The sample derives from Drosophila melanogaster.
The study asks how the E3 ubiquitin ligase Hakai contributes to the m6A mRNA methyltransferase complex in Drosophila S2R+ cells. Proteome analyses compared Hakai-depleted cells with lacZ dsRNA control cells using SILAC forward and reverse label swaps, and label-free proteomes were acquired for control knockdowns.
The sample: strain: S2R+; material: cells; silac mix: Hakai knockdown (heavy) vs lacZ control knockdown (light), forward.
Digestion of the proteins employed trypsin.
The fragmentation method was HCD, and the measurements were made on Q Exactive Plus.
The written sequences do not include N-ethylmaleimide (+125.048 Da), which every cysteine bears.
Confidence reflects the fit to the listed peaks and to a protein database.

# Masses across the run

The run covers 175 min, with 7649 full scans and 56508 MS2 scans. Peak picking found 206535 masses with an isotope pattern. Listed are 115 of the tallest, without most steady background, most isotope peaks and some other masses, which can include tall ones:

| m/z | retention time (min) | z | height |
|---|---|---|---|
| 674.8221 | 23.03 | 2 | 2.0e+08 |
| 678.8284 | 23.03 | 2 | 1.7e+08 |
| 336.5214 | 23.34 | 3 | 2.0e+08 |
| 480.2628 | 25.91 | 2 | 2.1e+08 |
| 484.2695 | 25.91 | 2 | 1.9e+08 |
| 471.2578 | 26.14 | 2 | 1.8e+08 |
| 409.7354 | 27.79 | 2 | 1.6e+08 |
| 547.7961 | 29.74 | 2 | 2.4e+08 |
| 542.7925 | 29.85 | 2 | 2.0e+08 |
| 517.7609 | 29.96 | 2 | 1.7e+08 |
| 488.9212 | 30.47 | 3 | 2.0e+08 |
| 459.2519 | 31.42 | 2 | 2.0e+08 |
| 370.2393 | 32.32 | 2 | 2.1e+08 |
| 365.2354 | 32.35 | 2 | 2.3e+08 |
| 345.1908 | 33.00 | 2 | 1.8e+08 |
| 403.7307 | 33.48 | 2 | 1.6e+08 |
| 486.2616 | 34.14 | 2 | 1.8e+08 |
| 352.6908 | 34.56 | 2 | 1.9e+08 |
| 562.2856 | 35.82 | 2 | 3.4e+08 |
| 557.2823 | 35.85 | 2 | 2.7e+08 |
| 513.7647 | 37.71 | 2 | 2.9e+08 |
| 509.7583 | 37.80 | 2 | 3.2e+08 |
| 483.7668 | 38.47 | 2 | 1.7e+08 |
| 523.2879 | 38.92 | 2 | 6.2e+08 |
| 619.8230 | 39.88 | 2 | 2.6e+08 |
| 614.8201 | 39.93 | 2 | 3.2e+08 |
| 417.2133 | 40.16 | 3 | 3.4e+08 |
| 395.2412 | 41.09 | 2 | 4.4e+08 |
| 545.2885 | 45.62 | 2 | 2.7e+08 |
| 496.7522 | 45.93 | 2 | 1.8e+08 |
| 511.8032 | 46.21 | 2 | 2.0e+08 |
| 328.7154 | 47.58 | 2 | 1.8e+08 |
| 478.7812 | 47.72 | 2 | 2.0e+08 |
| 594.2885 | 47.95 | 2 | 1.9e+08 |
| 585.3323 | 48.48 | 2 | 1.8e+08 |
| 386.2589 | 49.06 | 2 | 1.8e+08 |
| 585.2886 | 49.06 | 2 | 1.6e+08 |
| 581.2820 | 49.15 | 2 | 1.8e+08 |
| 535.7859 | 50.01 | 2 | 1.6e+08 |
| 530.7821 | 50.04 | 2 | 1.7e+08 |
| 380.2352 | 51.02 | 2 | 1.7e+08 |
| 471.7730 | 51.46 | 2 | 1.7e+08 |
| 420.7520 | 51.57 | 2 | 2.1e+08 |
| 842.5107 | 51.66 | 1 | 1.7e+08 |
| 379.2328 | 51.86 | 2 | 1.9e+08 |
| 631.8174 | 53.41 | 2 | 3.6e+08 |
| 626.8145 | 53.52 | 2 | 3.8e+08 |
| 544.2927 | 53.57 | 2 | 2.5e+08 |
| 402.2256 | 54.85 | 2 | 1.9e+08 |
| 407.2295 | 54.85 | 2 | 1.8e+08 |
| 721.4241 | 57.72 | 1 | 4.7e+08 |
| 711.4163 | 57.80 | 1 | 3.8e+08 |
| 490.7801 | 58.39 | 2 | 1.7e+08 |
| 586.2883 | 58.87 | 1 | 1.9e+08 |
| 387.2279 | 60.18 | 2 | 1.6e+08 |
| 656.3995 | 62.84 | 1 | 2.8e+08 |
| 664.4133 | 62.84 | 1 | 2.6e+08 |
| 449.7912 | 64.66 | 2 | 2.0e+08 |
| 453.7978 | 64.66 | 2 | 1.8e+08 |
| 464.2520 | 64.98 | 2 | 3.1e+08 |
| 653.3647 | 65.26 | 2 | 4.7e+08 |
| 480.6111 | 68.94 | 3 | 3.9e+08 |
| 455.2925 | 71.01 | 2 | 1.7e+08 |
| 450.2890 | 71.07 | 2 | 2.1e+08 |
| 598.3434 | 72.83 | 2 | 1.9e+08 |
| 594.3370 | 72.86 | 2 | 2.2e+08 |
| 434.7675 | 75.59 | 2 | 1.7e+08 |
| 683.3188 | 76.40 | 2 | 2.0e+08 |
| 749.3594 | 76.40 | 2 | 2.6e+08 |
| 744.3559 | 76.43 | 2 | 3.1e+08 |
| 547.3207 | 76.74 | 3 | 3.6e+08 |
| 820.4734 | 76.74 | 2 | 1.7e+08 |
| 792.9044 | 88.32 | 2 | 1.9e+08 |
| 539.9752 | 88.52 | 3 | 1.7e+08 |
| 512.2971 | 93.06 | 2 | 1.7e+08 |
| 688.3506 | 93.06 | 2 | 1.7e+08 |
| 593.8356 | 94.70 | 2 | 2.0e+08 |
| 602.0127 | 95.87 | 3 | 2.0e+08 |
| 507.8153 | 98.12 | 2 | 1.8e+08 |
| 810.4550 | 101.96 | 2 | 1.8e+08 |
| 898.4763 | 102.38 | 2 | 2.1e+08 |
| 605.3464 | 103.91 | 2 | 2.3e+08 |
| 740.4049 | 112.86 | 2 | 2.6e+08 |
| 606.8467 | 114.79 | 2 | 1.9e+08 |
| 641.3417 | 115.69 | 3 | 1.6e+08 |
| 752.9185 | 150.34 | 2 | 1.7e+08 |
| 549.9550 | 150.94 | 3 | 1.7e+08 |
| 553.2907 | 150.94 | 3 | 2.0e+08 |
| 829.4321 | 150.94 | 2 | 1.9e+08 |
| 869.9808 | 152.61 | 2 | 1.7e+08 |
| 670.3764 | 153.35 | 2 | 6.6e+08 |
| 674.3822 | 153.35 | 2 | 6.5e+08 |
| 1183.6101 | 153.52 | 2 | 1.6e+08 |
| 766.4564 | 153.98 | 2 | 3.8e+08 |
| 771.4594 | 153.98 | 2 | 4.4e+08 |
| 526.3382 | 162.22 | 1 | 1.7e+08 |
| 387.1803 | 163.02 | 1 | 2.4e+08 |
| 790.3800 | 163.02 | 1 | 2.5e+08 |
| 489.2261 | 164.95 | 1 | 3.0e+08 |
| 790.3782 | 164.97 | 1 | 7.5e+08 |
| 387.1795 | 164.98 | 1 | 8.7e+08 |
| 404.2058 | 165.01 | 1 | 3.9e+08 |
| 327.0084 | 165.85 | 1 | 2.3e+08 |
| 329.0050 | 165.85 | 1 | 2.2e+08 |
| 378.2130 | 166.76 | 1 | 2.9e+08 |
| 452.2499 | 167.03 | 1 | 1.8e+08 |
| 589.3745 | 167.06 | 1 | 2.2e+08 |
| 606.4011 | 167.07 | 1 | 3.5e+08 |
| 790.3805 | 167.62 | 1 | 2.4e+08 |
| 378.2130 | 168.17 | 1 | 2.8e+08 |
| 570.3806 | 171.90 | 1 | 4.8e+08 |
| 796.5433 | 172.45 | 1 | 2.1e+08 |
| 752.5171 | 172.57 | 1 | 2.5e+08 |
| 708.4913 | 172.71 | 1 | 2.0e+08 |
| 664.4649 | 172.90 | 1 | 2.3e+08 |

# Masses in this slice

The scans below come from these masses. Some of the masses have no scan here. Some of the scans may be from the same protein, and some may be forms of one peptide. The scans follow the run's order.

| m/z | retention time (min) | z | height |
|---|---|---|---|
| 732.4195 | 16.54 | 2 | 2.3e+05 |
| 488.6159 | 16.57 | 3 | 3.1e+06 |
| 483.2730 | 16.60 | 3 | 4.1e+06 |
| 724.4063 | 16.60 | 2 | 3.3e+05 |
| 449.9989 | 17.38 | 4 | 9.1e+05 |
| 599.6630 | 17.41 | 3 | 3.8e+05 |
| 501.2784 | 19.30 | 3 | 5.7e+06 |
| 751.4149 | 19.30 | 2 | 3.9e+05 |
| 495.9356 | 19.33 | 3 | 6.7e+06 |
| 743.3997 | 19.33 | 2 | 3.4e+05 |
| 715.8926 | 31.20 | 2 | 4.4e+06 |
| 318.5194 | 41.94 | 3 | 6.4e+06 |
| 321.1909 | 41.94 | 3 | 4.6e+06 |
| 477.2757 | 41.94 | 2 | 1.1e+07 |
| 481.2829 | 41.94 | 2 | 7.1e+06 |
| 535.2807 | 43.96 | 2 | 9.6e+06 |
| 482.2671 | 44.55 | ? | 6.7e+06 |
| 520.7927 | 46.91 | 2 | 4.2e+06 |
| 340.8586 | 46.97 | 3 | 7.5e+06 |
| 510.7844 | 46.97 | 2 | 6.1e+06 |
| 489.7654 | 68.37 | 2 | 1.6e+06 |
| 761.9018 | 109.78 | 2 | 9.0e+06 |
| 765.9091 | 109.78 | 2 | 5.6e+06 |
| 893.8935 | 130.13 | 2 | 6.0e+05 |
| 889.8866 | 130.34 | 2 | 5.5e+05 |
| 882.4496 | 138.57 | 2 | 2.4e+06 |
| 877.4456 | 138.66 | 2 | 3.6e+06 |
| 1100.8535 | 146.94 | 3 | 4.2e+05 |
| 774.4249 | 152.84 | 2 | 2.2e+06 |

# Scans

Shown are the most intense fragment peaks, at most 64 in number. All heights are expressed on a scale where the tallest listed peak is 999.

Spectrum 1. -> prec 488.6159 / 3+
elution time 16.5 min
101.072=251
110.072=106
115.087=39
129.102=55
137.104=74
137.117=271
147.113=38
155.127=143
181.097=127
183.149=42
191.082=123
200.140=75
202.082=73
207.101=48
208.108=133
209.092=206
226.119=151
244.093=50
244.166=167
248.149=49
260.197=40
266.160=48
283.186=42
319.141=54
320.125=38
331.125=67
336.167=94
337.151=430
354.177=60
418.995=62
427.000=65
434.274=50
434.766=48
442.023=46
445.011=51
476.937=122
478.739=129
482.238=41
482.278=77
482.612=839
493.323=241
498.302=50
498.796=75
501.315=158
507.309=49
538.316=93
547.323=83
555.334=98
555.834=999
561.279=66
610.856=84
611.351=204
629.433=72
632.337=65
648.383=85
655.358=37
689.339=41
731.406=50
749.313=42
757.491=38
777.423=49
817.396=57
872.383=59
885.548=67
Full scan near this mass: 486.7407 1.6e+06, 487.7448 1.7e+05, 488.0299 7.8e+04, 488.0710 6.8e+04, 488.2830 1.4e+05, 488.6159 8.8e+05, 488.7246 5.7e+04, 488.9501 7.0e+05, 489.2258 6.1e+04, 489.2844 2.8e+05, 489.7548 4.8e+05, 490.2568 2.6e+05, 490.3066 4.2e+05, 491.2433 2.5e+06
ID: QPQPQQQK[+8.0142]PLQK[+8.0142]
Estimated confidence: 99%
Source protein: 5' nucleotidase B, isoform E (Nt5b, Q9VWV4)
Ions assigned: 101.072 is a1, 137.117 is y1-H2O, 155.127 is y1, 208.108 is b2-H2O, 209.092 is b2-NH3, 226.119 is b2, 266.160 is y2-NH3, 283.186 is y2, 336.167 is b3-H2O, 337.151 is b3-NH3, 354.177 is b3, 434.766 is y7-NH3²⁺, 482.238 is int(QPQQ), 482.612 is precursor-H2O³⁺, 493.323 is y4, 498.796 is y8-NH3²⁺, 507.309 is y8²⁺, 547.323 is y9-NH3²⁺, 555.834 is y9²⁺, 561.279 is b5-H2O, 611.351 is y10-NH3²⁺, 629.433 is y5, 655.358 is b11²⁺, 689.339 is b6-H2O, 757.491 is y6, 817.396 is b7-H2O, 885.548 is y7

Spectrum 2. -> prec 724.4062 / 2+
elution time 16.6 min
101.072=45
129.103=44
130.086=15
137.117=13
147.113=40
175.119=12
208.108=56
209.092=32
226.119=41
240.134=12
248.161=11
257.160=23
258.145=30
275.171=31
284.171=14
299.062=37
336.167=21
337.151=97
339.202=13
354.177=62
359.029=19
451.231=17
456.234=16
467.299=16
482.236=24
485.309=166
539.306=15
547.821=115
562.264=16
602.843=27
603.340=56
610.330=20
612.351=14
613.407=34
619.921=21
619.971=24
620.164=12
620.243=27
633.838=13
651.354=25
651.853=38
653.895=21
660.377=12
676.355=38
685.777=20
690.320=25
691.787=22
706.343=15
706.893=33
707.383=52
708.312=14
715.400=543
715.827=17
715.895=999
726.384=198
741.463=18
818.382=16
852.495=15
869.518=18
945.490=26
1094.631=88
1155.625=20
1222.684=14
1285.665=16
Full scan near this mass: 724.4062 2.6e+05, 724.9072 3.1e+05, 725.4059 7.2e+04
Relative to scan 1, this peptide measures about 16.03 Da lighter. The peaks in common include scan 1's b2 and b3. Moved by the same mass, divided by the ion's charge: scan 1's y5 to 613.407, y6 to 741.463, y7 to 869.518, y9²⁺ to 547.821.
ID: QPQPQQQKPLQK
Estimated confidence: 99%
Source protein: 5' nucleotidase B, isoform E (Nt5b, Q9VWV4)
Ions assigned: 101.072 is a1, 129.103 is y1-H2O, 130.086 is y1-NH3, 147.113 is y1, 208.108 is b2-H2O, 209.092 is b2-NH3, 226.119 is b2, 257.160 is y2-H2O, 258.145 is y2-NH3, 275.171 is y2, 336.167 is b3-H2O, 337.151 is b3-NH3, 339.202 is int(PLQ), 354.177 is b3, 451.231 is b4, 467.299 is y4-H2O, 482.236 is int(QPQQ), 485.309 is y4, 539.306 is y9-NH3²⁺, 547.821 is y9²⁺, 562.264 is b5-NH3, 603.340 is y10-NH3²⁺, 610.330 is int(PQQQK), 613.407 is y5, 651.354 is b11²⁺, 651.853 is b11²⁺+i, 660.377 is y11²⁺, 690.320 is b6-NH3, 707.383 is int(PQQQKP), 715.400 is precursor-H2O²⁺, 715.895 is precursor-NH3²⁺, 741.463 is y6, 818.382 is b7-NH3, 852.495 is y7-NH3, 869.518 is y7, 945.490 is b8-H2O, 1094.631 is y9, 1155.625 is b10-H2O, 1222.684 is y10

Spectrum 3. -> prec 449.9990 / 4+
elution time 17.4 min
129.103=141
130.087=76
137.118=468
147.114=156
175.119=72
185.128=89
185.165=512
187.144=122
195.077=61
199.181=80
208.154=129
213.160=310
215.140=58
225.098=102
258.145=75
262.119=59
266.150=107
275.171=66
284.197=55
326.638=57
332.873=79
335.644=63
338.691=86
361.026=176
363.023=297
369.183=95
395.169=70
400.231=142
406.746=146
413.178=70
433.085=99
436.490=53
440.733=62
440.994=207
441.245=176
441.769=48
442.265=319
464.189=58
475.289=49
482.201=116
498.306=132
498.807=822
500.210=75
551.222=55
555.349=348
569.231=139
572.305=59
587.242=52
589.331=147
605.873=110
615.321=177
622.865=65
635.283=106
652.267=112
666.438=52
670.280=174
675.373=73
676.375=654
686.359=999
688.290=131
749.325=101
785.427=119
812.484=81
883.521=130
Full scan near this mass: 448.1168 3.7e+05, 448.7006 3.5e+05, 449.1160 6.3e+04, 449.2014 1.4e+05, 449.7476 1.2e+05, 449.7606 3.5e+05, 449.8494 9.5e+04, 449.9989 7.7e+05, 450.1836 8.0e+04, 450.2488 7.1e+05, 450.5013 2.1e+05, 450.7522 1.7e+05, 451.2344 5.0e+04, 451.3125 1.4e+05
ID: HSSTSSTIIAK[+8.0142]PEK[+8.0142]ER[+10.0083]
Estimated confidence: 99%
Source protein: 5' nucleotidase B, isoform E (Nt5b, Q9VWV4)
Ions assigned: 185.128 is y1, 225.098 is b2, 332.873 is y8³⁺, 335.644 is b7-H2O²⁺, 338.691 is y5²⁺, 395.169 is b4-H2O, 406.746 is y6²⁺, 413.178 is b4, 442.265 is y7²⁺, 482.201 is b5-H2O, 498.807 is y8²⁺, 500.210 is b5, 555.349 is y9²⁺, 569.231 is b6-H2O, 587.242 is b6, 605.873 is y10²⁺, 670.280 is b7-H2O, 676.375 is y5, 688.290 is b7, 812.484 is y6, 883.521 is y7

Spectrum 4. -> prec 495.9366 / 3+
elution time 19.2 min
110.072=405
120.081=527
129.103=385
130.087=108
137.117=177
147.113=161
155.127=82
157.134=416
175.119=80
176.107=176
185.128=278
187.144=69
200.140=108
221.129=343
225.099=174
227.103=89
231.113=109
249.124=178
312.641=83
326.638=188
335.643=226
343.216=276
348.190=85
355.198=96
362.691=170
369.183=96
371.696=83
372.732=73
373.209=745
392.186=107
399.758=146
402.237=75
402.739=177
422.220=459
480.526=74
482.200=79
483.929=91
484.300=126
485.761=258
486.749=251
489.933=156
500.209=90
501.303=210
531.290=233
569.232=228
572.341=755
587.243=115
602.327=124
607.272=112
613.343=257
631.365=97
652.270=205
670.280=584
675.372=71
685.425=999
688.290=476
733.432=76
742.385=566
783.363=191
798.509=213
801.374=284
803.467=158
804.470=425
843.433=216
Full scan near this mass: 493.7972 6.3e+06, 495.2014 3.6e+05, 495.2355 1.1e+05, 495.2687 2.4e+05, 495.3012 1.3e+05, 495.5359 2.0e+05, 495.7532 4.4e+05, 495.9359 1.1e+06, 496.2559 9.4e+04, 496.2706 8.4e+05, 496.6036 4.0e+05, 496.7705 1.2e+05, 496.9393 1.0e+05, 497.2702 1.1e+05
Relative to scan 3, this peptide measures about 311.18 Da lighter. Shared peaks include scan 3's b2, b5, b6 and b7. Shifted by that mass, divided by the ion's charge: that scan's y6 to 501.303 (y4 here), y7 to 572.341 (y5 here), y8²⁺ to 343.216 (y6²⁺ here), y9²⁺ to 399.758 (y7²⁺ here).
ID: HSSTSSTIIAKPEK
Estimated confidence: 99%
Source protein: 5' nucleotidase B, isoform E (Nt5b, Q9VWV4)
Ions assigned: 110.072 is Imm-H, 129.103 is y1-H2O, 130.087 is y1-NH3, 147.113 is y1, 157.134 is int(IA-CO), 185.128 is int(IA), 200.140 is int(AK), 225.099 is b2, 227.103 is int(PE), 335.643 is b7-H2O²⁺, 343.216 is y6²⁺, 355.198 is y3-H2O, 373.209 is y3, 392.186 is b8-H2O²⁺, 399.758 is y7²⁺, 482.200 is b5-H2O, 489.933 is precursor-H2O³⁺, 500.209 is b5, 501.303 is y4, 569.232 is b6-H2O, 572.341 is y5, 587.243 is b6, 670.280 is b7-H2O, 685.425 is y6, 688.290 is b7, 783.363 is b8-H2O, 798.509 is y7, 801.374 is b8

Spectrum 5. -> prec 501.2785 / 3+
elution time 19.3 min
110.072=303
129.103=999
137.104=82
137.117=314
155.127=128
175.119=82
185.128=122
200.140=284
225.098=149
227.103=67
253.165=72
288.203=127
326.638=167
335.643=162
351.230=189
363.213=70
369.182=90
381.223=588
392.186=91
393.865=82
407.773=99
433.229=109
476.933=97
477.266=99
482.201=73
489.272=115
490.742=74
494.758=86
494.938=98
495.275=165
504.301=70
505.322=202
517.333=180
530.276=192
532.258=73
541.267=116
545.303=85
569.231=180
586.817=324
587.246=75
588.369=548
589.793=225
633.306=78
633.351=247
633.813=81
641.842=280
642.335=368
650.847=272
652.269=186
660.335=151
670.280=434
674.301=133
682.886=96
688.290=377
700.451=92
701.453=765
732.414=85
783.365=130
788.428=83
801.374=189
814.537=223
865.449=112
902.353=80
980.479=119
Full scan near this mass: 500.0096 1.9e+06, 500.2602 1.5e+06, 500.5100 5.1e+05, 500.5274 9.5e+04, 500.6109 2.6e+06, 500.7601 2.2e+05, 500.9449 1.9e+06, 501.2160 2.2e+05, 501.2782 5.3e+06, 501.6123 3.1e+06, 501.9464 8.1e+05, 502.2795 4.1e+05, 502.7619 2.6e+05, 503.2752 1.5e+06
Compared with scan 4, this peptide measures about 16.03 Da heavier. Shared peaks include scan 4's b2, b6, b7 and b8. Moved by the same mass, divided by the ion's charge: scan 4's y4 to 517.333, y5 to 588.369, y6 to 701.453, y6²⁺ to 351.230, y7 to 814.537.
ID: HSSTSSTIIAK[+8.0142]PEK[+8.0142]
Estimated confidence: 99%
Source protein: 5' nucleotidase B, isoform E (Nt5b, Q9VWV4)
Ions assigned: 110.072 is Imm-H, 137.117 is y1-H2O, 155.127 is y1, 185.128 is int(IA), 225.098 is b2, 227.103 is int(PE), 335.643 is b7-H2O²⁺, 351.230 is y6²⁺, 363.213 is y3-H2O, 381.223 is y3, 392.186 is b8-H2O²⁺, 407.773 is y7²⁺, 482.201 is b5-H2O, 495.275 is precursor-H2O³⁺, 517.333 is y4, 569.231 is b6-H2O, 587.246 is b6, 588.369 is y5, 670.280 is b7-H2O, 682.886 is y13²⁺, 688.290 is b7, 701.453 is y6, 783.365 is b8-H2O, 801.374 is b8, 814.537 is y7

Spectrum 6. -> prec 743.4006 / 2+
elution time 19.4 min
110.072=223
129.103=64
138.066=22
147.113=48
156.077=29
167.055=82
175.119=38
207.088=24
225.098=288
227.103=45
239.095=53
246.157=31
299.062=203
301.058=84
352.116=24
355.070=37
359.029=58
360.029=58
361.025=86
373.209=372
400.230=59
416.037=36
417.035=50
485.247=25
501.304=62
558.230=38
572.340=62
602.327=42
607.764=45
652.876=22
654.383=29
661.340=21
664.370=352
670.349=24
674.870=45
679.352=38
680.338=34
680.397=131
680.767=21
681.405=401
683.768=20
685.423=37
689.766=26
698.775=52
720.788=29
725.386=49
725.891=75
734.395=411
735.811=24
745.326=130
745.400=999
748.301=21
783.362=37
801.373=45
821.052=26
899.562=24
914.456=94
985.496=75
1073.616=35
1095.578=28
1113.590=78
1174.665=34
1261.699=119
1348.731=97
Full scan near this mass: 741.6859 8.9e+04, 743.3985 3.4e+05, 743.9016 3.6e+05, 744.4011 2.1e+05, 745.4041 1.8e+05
Same neutral mass as scan 4, in a different charge state and at about the same time. Recurring here: that scan's b2, b8, y1, y3, y4, y5 and y6.
ID: HSSTSSTIIAKPEK
Estimated confidence: 99%
Source protein: 5' nucleotidase B, isoform E (Nt5b, Q9VWV4)
Ions assigned: 110.072 is Imm-H, 129.103 is y1-H2O, 147.113 is y1, 207.088 is b2-H2O, 225.098 is b2, 373.209 is y3, 501.304 is y4, 572.340 is y5, 661.340 is b13-H2O²⁺, 670.349 is b13²⁺, 674.870 is y13²⁺, 685.423 is y6, 734.395 is precursor-H2O²⁺, 783.362 is b8-H2O, 801.373 is b8, 899.562 is y8, 914.456 is b9, 985.496 is b10, 1073.616 is y10, 1095.578 is b11-H2O, 1113.590 is b11, 1174.665 is y11, 1261.699 is y12, 1348.731 is y13

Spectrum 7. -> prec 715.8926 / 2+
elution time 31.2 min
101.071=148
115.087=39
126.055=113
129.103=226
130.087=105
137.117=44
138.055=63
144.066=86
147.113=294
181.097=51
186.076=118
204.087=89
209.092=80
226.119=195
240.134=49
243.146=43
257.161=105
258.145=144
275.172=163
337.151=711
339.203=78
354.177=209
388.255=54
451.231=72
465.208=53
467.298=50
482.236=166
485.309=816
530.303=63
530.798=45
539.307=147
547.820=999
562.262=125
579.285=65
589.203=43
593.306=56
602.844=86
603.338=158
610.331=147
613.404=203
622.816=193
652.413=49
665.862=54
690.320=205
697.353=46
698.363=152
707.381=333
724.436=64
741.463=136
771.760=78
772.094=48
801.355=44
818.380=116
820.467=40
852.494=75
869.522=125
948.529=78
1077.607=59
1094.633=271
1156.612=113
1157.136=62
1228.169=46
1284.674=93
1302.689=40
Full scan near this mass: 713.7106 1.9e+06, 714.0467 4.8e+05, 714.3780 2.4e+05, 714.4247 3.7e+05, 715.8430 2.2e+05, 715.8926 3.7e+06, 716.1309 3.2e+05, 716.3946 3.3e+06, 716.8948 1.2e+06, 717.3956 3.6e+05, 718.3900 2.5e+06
Relative to scan 2, the neutral mass is about 17.03 Da lighter. The peaks in common include that scan's y1, y2, y4, y5, y6, y7, y9 and y9²⁺. Shifted by that mass: scan 2's b2 to 209.092, b3 to 337.151.
ID: [-17.0265]-QPQPQQQKPLQK
Estimated confidence: 99%
Source protein: 5' nucleotidase B, isoform E (Nt5b, Q9VWV4)
Ions assigned: 101.071 is Imm-Q, 129.103 is y1-H2O, 130.087 is y1-NH3, 147.113 is y1, 181.097 is a2, 209.092 is b2, 226.119 is int(PQ), 257.161 is y2-H2O, 258.145 is y2-NH3, 275.172 is y2, 337.151 is b3, 339.203 is int(PLQ), 354.177 is int(QPQ), 388.255 is y3, 451.231 is int(PQPQ), 467.298 is y4-H2O, 482.236 is int(QPQQ), 485.309 is y4, 539.307 is y9-NH3²⁺, 547.820 is y9²⁺, 562.262 is b5, 579.285 is int(PQPQQ), 603.338 is y10-NH3²⁺, 610.331 is int(PQQQK), 613.404 is y5, 690.320 is b6, 707.381 is precursor-NH3²⁺, 724.436 is y6-NH3, 741.463 is y6, 801.355 is b7-NH3, 818.380 is b7, 852.494 is y7-NH3, 869.522 is y7, 1077.607 is y9-NH3, 1094.633 is y9, 1156.612 is b10, 1284.674 is b11

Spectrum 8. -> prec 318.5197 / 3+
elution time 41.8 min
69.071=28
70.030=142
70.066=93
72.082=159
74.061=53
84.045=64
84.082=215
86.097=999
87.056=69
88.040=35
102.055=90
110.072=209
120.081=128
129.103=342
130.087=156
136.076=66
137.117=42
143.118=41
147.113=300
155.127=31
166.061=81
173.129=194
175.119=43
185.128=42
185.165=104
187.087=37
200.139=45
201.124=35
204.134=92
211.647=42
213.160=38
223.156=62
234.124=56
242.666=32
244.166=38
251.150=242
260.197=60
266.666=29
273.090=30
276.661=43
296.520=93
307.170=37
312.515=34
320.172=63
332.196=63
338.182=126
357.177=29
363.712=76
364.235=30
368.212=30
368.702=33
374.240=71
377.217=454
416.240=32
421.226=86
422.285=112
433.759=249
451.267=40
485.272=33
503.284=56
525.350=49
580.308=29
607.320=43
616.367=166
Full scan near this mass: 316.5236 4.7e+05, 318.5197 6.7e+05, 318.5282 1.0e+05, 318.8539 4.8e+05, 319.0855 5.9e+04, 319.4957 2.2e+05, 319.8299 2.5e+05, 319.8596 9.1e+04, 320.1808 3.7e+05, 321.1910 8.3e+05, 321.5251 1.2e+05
ID: SLHLENIK
Estimated confidence: 99%
Source protein: 5' nucleotidase B, isoform E (Nt5b, Q9VWV4)
Ions assigned: 74.061 is y1²⁺, 84.045 is Imm-E-H2O, 84.082 is Imm-K-NH3, 86.097 is Imm-L/I, 87.056 is Imm-N, 102.055 is Imm-E, 110.072 is Imm-H, 129.103 is y1-H2O, 130.087 is y1-NH3, 147.113 is y1, 173.129 is a2, 201.124 is b2, 223.156 is int(LH-CO), 251.150 is int(LH), 260.197 is y2, 312.515 is precursor-H2O³⁺, 320.172 is b3-H2O, 338.182 is b3, 357.177 is int(LEN), 364.235 is int(LHL), 368.212 is y6-H2O²⁺, 368.702 is y6-NH3²⁺, 374.240 is y3, 377.217 is y6²⁺, 433.759 is y7²⁺, 451.267 is b4, 485.272 is y4-H2O, 503.284 is y4, 580.308 is b5, 616.367 is y5

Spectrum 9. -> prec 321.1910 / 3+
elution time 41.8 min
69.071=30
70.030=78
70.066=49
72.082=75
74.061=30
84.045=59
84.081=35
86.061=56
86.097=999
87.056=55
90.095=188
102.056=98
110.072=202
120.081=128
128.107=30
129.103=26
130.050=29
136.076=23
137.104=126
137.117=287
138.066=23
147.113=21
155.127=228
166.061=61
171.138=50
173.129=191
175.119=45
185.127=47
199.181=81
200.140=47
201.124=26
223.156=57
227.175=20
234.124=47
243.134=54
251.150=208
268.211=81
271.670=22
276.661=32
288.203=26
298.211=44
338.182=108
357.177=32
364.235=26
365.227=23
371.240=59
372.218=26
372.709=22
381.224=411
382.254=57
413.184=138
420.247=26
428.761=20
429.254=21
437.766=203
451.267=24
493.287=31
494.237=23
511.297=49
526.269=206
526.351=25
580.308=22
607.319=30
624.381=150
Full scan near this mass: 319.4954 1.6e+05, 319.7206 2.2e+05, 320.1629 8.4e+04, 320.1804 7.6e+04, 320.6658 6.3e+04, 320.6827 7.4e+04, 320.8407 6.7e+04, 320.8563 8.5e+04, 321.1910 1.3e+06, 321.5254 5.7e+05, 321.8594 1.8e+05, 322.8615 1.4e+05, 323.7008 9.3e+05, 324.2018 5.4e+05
Against scan 8, this peptide measures about 8.01 Da heavier. Recurring here: that scan's b2, b3, b4 and b5. Moved by the same mass: scan 8's y1 to 155.127, y2 to 268.211, y3 to 382.254, y4 to 511.297, y5 to 624.381.
ID: SLHLENIK[+8.0142]
Estimated confidence: 99%
Source protein: 5' nucleotidase B, isoform E (Nt5b, Q9VWV4)
Ions assigned: 84.045 is Imm-E-H2O, 86.097 is Imm-L/I, 87.056 is Imm-N, 102.056 is Imm-E, 110.072 is Imm-H, 137.117 is y1-H2O, 155.127 is y1, 173.129 is a2, 201.124 is b2, 223.156 is int(LH-CO), 243.134 is int(LE), 251.150 is int(LH), 268.211 is y2, 338.182 is b3, 357.177 is int(LEN), 364.235 is int(LHL), 365.227 is y3-NH3, 372.218 is y6-H2O²⁺, 372.709 is y6-NH3²⁺, 381.224 is y6²⁺, 382.254 is y3, 428.761 is y7-H2O²⁺, 429.254 is y7-NH3²⁺, 437.766 is y7²⁺, 451.267 is b4, 493.287 is y4-H2O, 494.237 is int(HLEN), 511.297 is y4, 580.308 is b5, 624.381 is y5

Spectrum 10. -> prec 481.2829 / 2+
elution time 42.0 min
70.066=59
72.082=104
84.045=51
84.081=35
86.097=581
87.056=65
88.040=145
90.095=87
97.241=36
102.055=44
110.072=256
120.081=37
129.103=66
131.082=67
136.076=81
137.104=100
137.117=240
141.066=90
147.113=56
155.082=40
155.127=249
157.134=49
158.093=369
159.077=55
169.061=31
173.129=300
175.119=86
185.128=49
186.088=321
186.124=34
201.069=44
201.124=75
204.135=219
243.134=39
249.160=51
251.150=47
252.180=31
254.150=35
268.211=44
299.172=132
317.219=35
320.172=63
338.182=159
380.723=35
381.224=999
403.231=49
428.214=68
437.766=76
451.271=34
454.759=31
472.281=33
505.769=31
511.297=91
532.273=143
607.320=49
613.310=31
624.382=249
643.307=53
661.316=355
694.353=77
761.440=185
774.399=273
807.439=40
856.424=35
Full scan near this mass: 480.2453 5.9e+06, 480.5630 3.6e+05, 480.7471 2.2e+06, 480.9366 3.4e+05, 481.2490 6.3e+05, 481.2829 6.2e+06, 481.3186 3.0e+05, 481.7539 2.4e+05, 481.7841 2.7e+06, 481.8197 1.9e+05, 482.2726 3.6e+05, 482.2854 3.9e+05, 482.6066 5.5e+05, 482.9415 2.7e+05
Same neutral mass as scan 9, in a different charge state and at about the same time. The peaks in common include scan 9's b3, b4, y1, y2, y4, y5, y6²⁺ and y7²⁺.
ID: SLHLENIK[+8.0142]
Estimated confidence: 99%
Source protein: 5' nucleotidase B, isoform E (Nt5b, Q9VWV4)
Ions assigned: 84.045 is Imm-E-H2O, 86.097 is Imm-L/I, 87.056 is Imm-N, 102.055 is Imm-E, 110.072 is Imm-H, 137.117 is y1-H2O, 155.127 is y1, 173.129 is a2, 201.124 is b2, 243.134 is int(LE), 251.150 is int(LH), 268.211 is y2, 320.172 is b3-H2O, 338.182 is b3, 381.224 is y6²⁺, 437.766 is y7²⁺, 451.271 is b4, 472.281 is precursor-H2O²⁺, 511.297 is y4, 624.382 is y5, 694.353 is b6, 761.440 is y6, 807.439 is b7

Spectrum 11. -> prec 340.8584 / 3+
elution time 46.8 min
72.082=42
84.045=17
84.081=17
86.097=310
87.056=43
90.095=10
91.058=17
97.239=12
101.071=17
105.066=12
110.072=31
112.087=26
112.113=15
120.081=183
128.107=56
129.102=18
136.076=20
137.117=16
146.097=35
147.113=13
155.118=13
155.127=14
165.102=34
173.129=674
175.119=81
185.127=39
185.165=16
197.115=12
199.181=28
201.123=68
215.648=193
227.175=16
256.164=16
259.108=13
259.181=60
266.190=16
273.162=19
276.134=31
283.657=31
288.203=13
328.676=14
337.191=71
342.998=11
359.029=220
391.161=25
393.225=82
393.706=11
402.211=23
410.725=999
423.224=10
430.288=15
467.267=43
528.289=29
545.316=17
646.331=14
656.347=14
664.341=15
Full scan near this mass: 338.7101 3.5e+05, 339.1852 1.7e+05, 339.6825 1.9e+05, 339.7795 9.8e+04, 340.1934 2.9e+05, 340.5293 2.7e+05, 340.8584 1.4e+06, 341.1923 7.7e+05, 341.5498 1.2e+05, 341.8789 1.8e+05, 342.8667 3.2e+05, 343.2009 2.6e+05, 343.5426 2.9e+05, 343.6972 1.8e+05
ID: SIFQDVRR
Estimated confidence: 99%
Source protein: 5' nucleotidase B, isoform E (Nt5b, Q9VWV4)
Ions assigned: 72.082 is Imm-V, 84.045 is Imm-Q-NH3, 86.097 is Imm-L/I, 101.071 is Imm-Q, 112.087 is Imm-R-NH3, 120.081 is Imm-F, 173.129 is a2, 175.119 is y1, 201.123 is b2, 215.648 is y3²⁺, 273.162 is y4²⁺, 276.134 is int(FQ), 328.676 is y5-NH3²⁺, 337.191 is y5²⁺, 391.161 is int(FQD), 402.211 is y6-NH3²⁺, 410.725 is y6²⁺, 430.288 is y3, 467.267 is y7²⁺, 528.289 is y4-NH3, 545.316 is y4, 656.347 is y5-NH3

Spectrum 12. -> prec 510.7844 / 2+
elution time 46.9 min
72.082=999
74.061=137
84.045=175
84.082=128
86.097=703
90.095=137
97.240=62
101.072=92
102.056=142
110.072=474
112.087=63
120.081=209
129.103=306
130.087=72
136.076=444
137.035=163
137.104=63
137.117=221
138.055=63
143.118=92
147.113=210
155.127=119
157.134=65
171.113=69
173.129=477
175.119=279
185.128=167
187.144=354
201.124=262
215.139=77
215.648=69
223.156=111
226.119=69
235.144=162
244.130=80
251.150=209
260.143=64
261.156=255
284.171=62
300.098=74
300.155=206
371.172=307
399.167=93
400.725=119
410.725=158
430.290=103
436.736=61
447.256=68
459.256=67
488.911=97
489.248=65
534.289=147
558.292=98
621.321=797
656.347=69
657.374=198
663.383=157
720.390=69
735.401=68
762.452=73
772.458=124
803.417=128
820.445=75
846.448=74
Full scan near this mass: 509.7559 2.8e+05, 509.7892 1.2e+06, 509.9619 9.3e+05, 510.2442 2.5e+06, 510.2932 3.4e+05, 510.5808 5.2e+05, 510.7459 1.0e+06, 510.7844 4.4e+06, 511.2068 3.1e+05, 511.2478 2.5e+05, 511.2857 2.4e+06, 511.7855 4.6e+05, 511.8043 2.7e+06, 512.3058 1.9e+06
Same neutral mass as scan 11, at another charge and at about the same time. Shared peaks include that scan's b2, y1, y3 and y6²⁺.
ID: SIFQDVRR
Estimated confidence: 80%
Source protein: 5' nucleotidase B, isoform E (Nt5b, Q9VWV4), if the peptide is right
Ions assigned: 72.082 is Imm-V, 84.045 is Imm-Q-NH3, 86.097 is Imm-L/I, 101.072 is Imm-Q, 112.087 is Imm-R-NH3, 120.081 is Imm-F, 173.129 is a2, 175.119 is y1, 201.124 is b2, 410.725 is y6²⁺, 430.290 is y3, 656.347 is y5-NH3, 803.417 is y6-NH3, 820.445 is y6, 846.448 is b7

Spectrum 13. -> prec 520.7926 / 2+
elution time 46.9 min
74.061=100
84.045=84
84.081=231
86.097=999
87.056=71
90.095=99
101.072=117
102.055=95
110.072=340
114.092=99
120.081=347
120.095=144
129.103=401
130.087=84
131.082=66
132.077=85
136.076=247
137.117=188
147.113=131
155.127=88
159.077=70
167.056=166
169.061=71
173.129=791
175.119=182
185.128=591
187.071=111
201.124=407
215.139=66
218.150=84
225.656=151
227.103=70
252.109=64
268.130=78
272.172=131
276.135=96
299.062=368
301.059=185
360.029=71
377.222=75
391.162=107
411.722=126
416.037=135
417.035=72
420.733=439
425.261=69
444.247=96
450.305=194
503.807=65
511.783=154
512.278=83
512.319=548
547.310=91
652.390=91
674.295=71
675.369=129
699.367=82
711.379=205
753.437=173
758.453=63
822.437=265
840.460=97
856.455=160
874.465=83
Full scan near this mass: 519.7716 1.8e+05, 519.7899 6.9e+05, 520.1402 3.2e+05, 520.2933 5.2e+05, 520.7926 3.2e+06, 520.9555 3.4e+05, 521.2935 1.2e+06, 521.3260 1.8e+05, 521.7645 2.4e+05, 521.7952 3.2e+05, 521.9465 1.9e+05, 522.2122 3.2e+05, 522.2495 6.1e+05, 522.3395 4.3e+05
ID: no peptide assigned

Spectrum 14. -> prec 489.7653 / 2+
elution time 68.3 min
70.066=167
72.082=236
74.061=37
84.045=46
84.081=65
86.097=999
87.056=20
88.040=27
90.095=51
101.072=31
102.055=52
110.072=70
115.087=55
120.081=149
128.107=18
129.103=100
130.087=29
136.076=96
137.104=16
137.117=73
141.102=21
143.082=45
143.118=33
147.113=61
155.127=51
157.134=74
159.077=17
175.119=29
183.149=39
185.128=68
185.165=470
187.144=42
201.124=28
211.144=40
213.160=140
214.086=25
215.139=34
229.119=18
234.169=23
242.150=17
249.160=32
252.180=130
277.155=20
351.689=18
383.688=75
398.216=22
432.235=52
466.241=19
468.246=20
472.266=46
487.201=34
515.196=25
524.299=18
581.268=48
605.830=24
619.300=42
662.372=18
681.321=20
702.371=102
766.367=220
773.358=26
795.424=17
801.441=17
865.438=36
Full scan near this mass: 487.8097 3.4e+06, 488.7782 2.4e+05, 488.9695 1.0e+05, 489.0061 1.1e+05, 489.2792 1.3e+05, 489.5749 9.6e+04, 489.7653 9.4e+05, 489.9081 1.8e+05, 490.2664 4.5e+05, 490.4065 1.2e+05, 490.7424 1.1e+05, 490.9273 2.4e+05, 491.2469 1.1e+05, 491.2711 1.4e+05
ID: LVFM[+15.9949]GYPK[+8.0142]
Estimated confidence: 99%
Source protein: 5' nucleotidase B, isoform E (Nt5b, Q9VWV4)
Ions assigned: 70.066 is Imm-P, 72.082 is Imm-V, 86.097 is Imm-L/I, 120.081 is Imm-F, 136.076 is Imm-Y, 137.117 is y1-H2O, 155.127 is y1, 185.165 is a2, 213.160 is b2, 234.169 is y2-H2O, 252.180 is y2, 351.689 is y6-CH4SO²⁺, 383.688 is y6²⁺, 398.216 is y3-NH3, 472.266 is y4, 515.196 is int(FM[+15.9949]GY), 619.300 is y5, 702.371 is y6-CH4SO, 766.367 is y6, 801.441 is y7-CH4SO, 865.438 is y7

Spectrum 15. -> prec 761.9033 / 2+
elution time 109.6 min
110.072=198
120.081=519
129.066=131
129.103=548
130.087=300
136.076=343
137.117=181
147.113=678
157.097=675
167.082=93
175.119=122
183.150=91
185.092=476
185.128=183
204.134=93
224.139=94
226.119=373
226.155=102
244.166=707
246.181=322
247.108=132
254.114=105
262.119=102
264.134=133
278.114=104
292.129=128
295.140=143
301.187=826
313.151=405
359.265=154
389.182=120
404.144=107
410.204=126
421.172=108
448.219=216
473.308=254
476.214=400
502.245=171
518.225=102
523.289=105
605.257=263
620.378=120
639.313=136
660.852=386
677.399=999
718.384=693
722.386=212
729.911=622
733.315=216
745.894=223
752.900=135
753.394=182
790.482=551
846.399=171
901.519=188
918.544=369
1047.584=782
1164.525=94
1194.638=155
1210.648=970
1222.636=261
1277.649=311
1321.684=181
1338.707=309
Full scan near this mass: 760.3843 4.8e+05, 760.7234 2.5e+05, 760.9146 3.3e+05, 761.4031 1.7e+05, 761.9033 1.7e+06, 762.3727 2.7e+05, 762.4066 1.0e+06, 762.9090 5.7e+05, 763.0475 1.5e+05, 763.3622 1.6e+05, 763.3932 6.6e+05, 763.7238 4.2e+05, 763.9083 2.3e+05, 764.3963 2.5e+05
ID: SPQYEQLGFNLVK
Estimated confidence: 99%
Source protein: 5' nucleotidase B, isoform E (Nt5b, Q9VWV4)
Ions assigned: 120.081 is Imm-F, 129.103 is y1-H2O, 130.087 is y1-NH3, 136.076 is Imm-Y, 147.113 is y1, 157.097 is a2, 167.082 is b2-H2O, 185.092 is b2, 226.119 is int(PQ), 246.181 is y2, 262.119 is int(FN), 264.134 is int(QY-CO), 292.129 is int(QY), 295.140 is b3-H2O, 313.151 is b3, 359.265 is y3, 389.182 is int(PQY), 421.172 is int(QYE), 448.219 is a4, 473.308 is y4, 476.214 is b4, 518.225 is int(PQYE), 605.257 is b5, 620.378 is y5, 660.852 is y11-H2O²⁺, 677.399 is y6, 718.384 is y12²⁺, 733.315 is b6, 752.900 is precursor-H2O²⁺, 753.394 is precursor-H2O²⁺+i, 790.482 is y7, 846.399 is b7, 901.519 is y8-NH3, 918.544 is y8, 1047.584 is y9, 1164.525 is b10, 1210.648 is y10, 1321.684 is y11-NH3, 1338.707 is y11

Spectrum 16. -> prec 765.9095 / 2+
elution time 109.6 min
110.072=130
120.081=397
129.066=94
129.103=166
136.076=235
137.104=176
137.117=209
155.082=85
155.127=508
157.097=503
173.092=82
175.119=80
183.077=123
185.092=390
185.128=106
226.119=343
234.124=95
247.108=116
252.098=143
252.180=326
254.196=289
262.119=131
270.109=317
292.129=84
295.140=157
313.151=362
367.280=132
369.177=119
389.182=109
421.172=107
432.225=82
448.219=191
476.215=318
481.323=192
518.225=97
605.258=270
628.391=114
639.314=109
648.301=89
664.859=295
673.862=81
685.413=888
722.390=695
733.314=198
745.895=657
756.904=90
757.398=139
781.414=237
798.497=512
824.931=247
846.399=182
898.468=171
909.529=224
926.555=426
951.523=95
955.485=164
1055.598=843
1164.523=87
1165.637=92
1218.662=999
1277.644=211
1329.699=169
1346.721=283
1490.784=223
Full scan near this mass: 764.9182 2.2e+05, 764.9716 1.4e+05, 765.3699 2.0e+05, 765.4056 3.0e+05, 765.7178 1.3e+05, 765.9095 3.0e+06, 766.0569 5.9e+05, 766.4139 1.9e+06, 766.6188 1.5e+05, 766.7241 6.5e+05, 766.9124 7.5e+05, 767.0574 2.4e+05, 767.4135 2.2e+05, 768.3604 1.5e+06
Compared with scan 15, the neutral mass is about 8.01 Da heavier. The peaks in common include scan 15's b2, b3, b4, b5, b6, b7 and b10. Shifted by that mass: that scan's y1 to 155.127, y2 to 254.196, y3 to 367.280, y4 to 481.323, y5 to 628.391.
ID: SPQYEQLGFNLVK[+8.0142]
Estimated confidence: 99%
Source protein: 5' nucleotidase B, isoform E (Nt5b, Q9VWV4)
Ions assigned: 120.081 is Imm-F, 136.076 is Imm-Y, 137.117 is y1-H2O, 155.127 is y1, 157.097 is a2, 185.092 is b2, 226.119 is int(PQ), 234.124 is int(FN-CO), 254.196 is y2, 262.119 is int(FN), 292.129 is int(QY), 295.140 is b3-H2O, 313.151 is b3, 367.280 is y3, 389.182 is int(PQY), 421.172 is int(QYE), 432.225 is int(LGFN), 448.219 is a4, 476.215 is b4, 481.323 is y4, 518.225 is int(PQYE), 605.258 is b5, 628.391 is y5, 664.859 is y11-H2O²⁺, 673.862 is y11²⁺, 685.413 is y6, 722.390 is y12²⁺, 733.314 is b6, 756.904 is precursor-H2O²⁺, 757.398 is precursor-NH3²⁺, 798.497 is y7, 846.399 is b7, 909.529 is y8-NH3, 926.555 is y8, 1055.598 is y9, 1164.523 is b10, 1218.662 is y10, 1329.699 is y11-NH3, 1346.721 is y11

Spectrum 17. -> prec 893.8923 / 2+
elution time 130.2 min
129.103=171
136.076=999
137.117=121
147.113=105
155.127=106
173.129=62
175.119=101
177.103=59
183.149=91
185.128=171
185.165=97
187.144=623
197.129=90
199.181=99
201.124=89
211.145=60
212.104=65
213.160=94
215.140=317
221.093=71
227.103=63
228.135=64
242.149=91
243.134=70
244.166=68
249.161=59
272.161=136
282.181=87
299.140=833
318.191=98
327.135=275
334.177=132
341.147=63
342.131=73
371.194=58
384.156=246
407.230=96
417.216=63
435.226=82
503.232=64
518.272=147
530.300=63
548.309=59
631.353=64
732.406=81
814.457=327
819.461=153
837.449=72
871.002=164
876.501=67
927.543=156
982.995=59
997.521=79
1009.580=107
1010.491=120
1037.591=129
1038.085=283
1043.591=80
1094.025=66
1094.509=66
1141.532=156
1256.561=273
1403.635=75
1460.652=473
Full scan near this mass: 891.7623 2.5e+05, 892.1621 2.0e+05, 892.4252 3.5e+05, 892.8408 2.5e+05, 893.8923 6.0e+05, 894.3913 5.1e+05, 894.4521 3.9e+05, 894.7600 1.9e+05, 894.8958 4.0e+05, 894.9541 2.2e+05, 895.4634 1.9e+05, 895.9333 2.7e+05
ID: YYGFDMDYTLAEYK[+8.0142]
Estimated confidence: 99%
Source protein: 5' nucleotidase B, isoform E (Nt5b, Q9VWV4)
Ions assigned: 136.076 is Imm-Y, 137.117 is y1-H2O, 155.127 is y1, 185.128 is int(LA), 187.144 is int(TL-CO), 197.129 is int(TL-H2O), 215.140 is int(TL), 221.093 is int(YG), 299.140 is a2, 318.191 is y2, 327.135 is b2, 384.156 is b3, 518.272 is y4, 631.353 is y5, 732.406 is y6, 1010.491 is y8, 1141.532 is y9, 1256.561 is y10, 1403.635 is y11, 1460.652 is y12

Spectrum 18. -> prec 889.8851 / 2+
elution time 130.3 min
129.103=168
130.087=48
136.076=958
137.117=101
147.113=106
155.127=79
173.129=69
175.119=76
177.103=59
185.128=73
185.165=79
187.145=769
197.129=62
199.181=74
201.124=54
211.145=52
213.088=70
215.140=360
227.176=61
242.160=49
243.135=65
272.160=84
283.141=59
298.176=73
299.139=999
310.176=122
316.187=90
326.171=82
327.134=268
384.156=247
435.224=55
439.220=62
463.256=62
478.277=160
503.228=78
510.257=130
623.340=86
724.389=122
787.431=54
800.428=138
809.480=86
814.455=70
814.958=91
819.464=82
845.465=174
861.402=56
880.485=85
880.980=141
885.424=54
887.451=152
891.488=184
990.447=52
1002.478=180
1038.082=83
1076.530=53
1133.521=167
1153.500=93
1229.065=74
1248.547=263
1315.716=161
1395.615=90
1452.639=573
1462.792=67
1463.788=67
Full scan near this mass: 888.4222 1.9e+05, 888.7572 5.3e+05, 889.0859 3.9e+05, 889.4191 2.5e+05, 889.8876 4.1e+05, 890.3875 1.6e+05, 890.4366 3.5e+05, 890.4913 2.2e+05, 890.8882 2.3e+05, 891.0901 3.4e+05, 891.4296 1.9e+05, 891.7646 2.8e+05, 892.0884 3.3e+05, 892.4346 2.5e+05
Relative to scan 17, this peptide measures about 8.01 Da lighter. The peaks in common include scan 17's b2 and b3. Shifted by that mass: scan 17's y1 to 147.113, y2 to 310.176, y4 to 510.257, y5 to 623.340, y6 to 724.389.
ID: YYGFDMDYTLAEYK
Estimated confidence: 99%
Source protein: 5' nucleotidase B, isoform E (Nt5b, Q9VWV4)
Ions assigned: 129.103 is y1-H2O, 130.087 is y1-NH3, 136.076 is Imm-Y, 147.113 is y1, 185.128 is int(LA), 187.145 is int(TL-CO), 197.129 is int(TL-H2O), 215.140 is int(TL), 299.139 is a2, 310.176 is y2, 327.134 is b2, 384.156 is b3, 435.224 is y7-H2O²⁺, 439.220 is y3, 510.257 is y4, 623.340 is y5, 724.389 is y6, 887.451 is y7, 1002.478 is y8, 1133.521 is y9, 1248.547 is y10, 1395.615 is y11, 1452.639 is y12

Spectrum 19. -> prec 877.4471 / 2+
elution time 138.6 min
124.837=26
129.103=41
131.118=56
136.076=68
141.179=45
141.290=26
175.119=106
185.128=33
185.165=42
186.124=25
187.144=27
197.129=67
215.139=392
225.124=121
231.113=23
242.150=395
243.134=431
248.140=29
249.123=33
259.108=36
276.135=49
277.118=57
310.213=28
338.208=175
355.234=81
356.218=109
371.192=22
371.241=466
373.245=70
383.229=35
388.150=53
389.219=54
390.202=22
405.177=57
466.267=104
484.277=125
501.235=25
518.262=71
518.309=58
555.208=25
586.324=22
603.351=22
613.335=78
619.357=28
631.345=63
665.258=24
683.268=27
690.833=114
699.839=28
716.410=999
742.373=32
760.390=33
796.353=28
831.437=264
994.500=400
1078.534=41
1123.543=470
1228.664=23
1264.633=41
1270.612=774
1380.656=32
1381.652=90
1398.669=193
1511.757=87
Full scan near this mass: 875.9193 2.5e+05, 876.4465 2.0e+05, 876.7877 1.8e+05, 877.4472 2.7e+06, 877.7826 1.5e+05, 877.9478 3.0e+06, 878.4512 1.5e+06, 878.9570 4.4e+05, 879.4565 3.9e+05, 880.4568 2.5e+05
ID: EILQFEYDPTFPVR
Estimated confidence: 99%
Source protein: 5' nucleotidase B, isoform E (Nt5b, Q9VWV4)
Ions assigned: 136.076 is Imm-Y, 175.119 is y1, 197.129 is int(PV), 215.139 is a2, 225.124 is b2-H2O, 231.113 is int(TF-H2O), 242.150 is int(LQ), 243.134 is b2, 248.140 is int(QF-CO), 249.123 is int(TF), 259.108 is int(FE-H2O), 276.135 is int(QF), 277.118 is int(FE), 338.208 is b3-H2O, 355.234 is int(ILQ), 356.218 is b3, 371.241 is y3, 389.219 is int(LQF), 405.177 is int(QFE), 466.267 is b4-H2O, 484.277 is b4, 518.262 is int(LQFE), 518.309 is y4, 555.208 is int(FEYD), 603.351 is a5, 613.335 is b5-H2O, 619.357 is y5, 631.345 is b5, 690.833 is y11-H2O²⁺, 699.839 is y11²⁺, 716.410 is y6, 742.373 is b6-H2O, 760.390 is b6, 831.437 is y7, 994.500 is y8, 1123.543 is y9, 1270.612 is y10, 1380.656 is y11-H2O, 1381.652 is y11-NH3, 1398.669 is y11, 1511.757 is y12

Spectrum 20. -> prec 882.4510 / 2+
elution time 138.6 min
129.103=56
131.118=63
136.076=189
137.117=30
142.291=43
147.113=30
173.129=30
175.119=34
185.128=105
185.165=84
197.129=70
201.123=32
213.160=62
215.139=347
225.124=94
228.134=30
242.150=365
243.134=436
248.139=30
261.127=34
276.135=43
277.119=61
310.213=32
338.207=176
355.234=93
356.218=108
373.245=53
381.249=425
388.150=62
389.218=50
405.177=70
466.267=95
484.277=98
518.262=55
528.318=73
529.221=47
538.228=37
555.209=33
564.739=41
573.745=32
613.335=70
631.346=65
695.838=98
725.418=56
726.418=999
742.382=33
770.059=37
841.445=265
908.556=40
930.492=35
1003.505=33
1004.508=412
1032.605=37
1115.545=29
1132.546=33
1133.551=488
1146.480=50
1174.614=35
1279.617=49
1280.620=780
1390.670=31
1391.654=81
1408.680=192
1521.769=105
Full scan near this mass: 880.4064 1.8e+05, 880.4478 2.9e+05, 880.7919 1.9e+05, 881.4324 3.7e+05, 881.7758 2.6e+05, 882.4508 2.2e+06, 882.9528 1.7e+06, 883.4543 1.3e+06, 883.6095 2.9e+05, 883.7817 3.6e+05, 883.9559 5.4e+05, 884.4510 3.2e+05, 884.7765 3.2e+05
Relative to scan 19, the neutral mass is about 10.01 Da heavier. The peaks in common include that scan's b2, b3, b4 and b5. Moved by the same mass: scan 19's y1 to 185.128, y3 to 381.249, y4 to 528.318, y6 to 726.418, y7 to 841.445.
ID: EILQFEYDPTFPVR[+10.0083]
Estimated confidence: 99%
Source protein: 5' nucleotidase B, isoform E (Nt5b, Q9VWV4)
Ions assigned: 136.076 is Imm-Y, 185.128 is y1, 197.129 is int(PV), 215.139 is a2, 225.124 is b2-H2O, 242.150 is int(LQ), 243.134 is b2, 248.139 is int(QF-CO), 276.135 is int(QF), 277.119 is int(FE), 338.207 is b3-H2O, 355.234 is int(ILQ), 356.218 is b3, 381.249 is y3, 389.218 is int(LQF), 405.177 is int(QFE), 466.267 is b4-H2O, 484.277 is b4, 518.262 is int(LQFE), 528.318 is y4, 555.209 is int(FEYD), 613.335 is b5-H2O, 631.346 is b5, 695.838 is y11-H2O²⁺, 726.418 is y6, 742.382 is b6-H2O, 841.445 is y7, 1004.508 is y8, 1115.545 is y9-H2O, 1133.551 is y9, 1280.620 is y10, 1390.670 is y11-H2O, 1391.654 is y11-NH3, 1408.680 is y11, 1521.769 is y12

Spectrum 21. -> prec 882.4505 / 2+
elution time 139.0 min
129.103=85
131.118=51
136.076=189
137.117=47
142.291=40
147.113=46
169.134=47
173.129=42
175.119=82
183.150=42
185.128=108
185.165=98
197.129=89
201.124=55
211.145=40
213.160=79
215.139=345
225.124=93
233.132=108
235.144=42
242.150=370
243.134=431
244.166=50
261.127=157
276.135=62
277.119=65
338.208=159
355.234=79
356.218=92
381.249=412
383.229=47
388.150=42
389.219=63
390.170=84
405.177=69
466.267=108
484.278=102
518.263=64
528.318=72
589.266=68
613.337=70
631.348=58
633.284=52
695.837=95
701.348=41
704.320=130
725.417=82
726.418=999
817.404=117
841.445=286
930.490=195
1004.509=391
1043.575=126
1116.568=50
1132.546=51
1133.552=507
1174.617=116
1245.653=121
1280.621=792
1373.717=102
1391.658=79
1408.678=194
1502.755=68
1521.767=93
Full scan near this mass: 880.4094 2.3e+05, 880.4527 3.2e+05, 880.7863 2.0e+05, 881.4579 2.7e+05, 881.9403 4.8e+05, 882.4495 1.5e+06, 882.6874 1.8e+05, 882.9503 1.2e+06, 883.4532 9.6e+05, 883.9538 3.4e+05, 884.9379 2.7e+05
The same precursor as scan 20 and at about the same time. Recurring here: that scan's y4, y6, y7, y8, y9, y10, y11 and y12.
ID: EILQFEYDPTFPVR[+10.0083]
Estimated confidence: 99%
Source protein: 5' nucleotidase B, isoform E (Nt5b, Q9VWV4)
Ions assigned: 136.076 is Imm-Y, 169.134 is int(PV-CO), 185.128 is y1, 197.129 is int(PV), 215.139 is a2, 225.124 is b2-H2O, 242.150 is int(LQ), 243.134 is b2, 276.135 is int(QF), 277.119 is int(FE), 338.208 is b3-H2O, 355.234 is int(ILQ), 356.218 is b3, 381.249 is y3, 389.219 is int(LQF), 405.177 is int(QFE), 466.267 is b4-H2O, 484.278 is b4, 518.263 is int(LQFE), 528.318 is y4, 613.337 is b5-H2O, 631.348 is b5, 695.837 is y11-H2O²⁺, 726.418 is y6, 841.445 is y7, 1004.509 is y8, 1133.552 is y9, 1280.621 is y10, 1391.658 is y11-NH3, 1408.678 is y11, 1521.767 is y12

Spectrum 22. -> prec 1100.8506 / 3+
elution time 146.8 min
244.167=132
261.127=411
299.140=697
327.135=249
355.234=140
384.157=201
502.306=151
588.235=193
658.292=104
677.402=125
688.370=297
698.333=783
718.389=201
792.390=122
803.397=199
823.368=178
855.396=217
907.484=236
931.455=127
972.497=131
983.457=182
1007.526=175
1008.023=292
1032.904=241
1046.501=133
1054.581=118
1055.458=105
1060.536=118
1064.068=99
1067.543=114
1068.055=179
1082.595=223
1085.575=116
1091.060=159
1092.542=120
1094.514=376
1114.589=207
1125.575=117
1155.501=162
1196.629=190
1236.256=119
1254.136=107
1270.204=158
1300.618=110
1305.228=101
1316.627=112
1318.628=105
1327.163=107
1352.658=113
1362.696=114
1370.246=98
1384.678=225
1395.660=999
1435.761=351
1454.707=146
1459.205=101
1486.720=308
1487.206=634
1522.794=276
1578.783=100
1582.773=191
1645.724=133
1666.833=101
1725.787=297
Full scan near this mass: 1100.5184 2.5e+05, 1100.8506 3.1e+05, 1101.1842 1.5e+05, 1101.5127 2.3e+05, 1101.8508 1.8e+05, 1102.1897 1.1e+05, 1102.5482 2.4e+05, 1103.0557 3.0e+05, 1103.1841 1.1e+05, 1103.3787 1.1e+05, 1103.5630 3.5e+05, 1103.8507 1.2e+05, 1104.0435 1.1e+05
ID: YYGFDM[+15.9949]DYTLAEYKSPQYEQLGFNLVK via the M+2 peak
Estimated confidence: 90%
Source protein: 5' nucleotidase B, isoform E (Nt5b, Q9VWV4)
Ions assigned: 299.140 is a2, 327.135 is b2, 384.157 is b3, 677.402 is y6, 718.389 is y12²⁺, 907.484 is y15²⁺, 1007.526 is y17²⁺, 1008.023 is y17²⁺+i, 1064.068 is y18²⁺, 1094.514 is precursor-NH3³⁺, 1114.589 is y19²⁺, 1318.628 is y22-NH3²⁺, 1327.163 is y22²⁺, 1384.678 is y23²⁺, 1435.761 is y12, 1454.707 is y25-CH4SO²⁺, 1486.720 is y25²⁺, 1522.794 is y13

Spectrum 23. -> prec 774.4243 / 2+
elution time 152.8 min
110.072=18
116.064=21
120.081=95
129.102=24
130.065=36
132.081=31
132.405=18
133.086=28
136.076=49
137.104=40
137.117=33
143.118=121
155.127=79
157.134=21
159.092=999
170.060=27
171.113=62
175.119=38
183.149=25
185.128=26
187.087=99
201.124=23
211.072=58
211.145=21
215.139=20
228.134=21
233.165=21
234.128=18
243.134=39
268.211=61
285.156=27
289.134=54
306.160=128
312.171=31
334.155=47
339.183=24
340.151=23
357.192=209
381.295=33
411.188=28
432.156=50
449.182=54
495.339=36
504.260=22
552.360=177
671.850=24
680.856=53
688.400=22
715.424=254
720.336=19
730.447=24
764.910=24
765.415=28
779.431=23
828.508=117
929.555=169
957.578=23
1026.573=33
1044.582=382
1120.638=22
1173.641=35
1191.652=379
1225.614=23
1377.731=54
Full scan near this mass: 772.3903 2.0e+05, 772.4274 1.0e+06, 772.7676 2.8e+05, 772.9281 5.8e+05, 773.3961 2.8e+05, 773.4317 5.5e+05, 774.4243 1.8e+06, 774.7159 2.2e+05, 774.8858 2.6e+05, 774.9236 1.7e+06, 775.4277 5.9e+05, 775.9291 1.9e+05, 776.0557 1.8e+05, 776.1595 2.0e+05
ID: GLWFDTLYGNLLK[+8.0142]
Estimated confidence: 99%
Source protein: 5' nucleotidase B, isoform E (Nt5b, Q9VWV4)
Ions assigned: 120.081 is Imm-F, 136.076 is Imm-Y, 137.117 is y1-H2O, 143.118 is a2, 155.127 is y1, 159.092 is Imm-W, 171.113 is b2, 215.139 is int(TL), 228.134 is int(NL), 268.211 is y2, 285.156 is int(GNL), 306.160 is int(WF-CO), 334.155 is int(WF), 339.183 is b3-H2O, 357.192 is b3, 381.295 is y3, 449.182 is int(WFD), 495.339 is y4, 504.260 is b4, 552.360 is y5, 680.856 is y11-NH3²⁺, 715.424 is y6, 720.336 is b6, 765.415 is precursor-H2O²⁺, 828.508 is y7, 929.555 is y8, 1026.573 is y9-H2O, 1044.582 is y9, 1173.641 is y10-H2O, 1191.652 is y10, 1377.731 is y11

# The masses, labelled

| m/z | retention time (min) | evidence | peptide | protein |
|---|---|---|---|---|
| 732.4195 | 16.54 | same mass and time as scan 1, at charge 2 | QPQPQQQK[+8.0142]PLQK[+8.0142] | Nt5b |
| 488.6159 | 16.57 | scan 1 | QPQPQQQK[+8.0142]PLQK[+8.0142] | Nt5b |
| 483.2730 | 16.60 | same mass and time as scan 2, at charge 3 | QPQPQQQKPLQK | Nt5b |
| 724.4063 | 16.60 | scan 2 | QPQPQQQKPLQK | Nt5b |
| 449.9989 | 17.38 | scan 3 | HSSTSSTIIAK[+8.0142]PEK[+8.0142]ER[+10.0083] | Nt5b |
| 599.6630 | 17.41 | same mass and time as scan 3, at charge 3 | HSSTSSTIIAK[+8.0142]PEK[+8.0142]ER[+10.0083] | Nt5b |
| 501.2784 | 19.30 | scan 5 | HSSTSSTIIAK[+8.0142]PEK[+8.0142] | Nt5b |
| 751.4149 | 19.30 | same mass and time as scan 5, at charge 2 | HSSTSSTIIAK[+8.0142]PEK[+8.0142] | Nt5b |
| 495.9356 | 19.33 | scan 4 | HSSTSSTIIAKPEK | Nt5b |
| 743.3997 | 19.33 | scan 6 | HSSTSSTIIAKPEK | Nt5b |
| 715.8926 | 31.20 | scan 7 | [-17.0265]-QPQPQQQKPLQK | Nt5b |
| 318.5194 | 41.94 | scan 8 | SLHLENIK | Nt5b |
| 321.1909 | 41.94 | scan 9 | SLHLENIK[+8.0142] | Nt5b |
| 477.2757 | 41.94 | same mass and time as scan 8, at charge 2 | SLHLENIK | Nt5b |
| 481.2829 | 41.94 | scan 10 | SLHLENIK[+8.0142] | Nt5b |
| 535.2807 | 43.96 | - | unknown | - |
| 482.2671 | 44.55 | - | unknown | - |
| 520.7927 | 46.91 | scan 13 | unknown | - |
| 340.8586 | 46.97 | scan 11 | SIFQDVRR | Nt5b |
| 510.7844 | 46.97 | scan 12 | SIFQDVRR (uncertain) | Nt5b, if the peptide is right |
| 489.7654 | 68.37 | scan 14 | LVFM[+15.9949]GYPK[+8.0142] | Nt5b |
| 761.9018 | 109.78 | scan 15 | SPQYEQLGFNLVK | Nt5b |
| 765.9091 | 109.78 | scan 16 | SPQYEQLGFNLVK[+8.0142] | Nt5b |
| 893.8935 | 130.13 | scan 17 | YYGFDMDYTLAEYK[+8.0142] | Nt5b |
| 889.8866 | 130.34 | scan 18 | YYGFDMDYTLAEYK | Nt5b |
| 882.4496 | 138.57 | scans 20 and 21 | EILQFEYDPTFPVR[+10.0083] | Nt5b |
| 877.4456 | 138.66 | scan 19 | EILQFEYDPTFPVR | Nt5b |
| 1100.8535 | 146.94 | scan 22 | YYGFDM[+15.9949]DYTLAEYKSPQYEQLGFNLVK via the M+2 peak | Nt5b |
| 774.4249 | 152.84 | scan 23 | GLWFDTLYGNLLK[+8.0142] | Nt5b |

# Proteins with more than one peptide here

- Scans 1, 2, 3, 4, 5, 6, 7, 8, 9, 10, 11, 14, 15, 16, 17, 18, 19, 20, 21, 22 and 23: 11 peptides of 5' nucleotidase B, isoform E (Nt5b, Q9VWV4). These scans cover residues 11-38, 83-117, 120-154 and 238-245 of its 630 residues. Scan 12 may belong here too.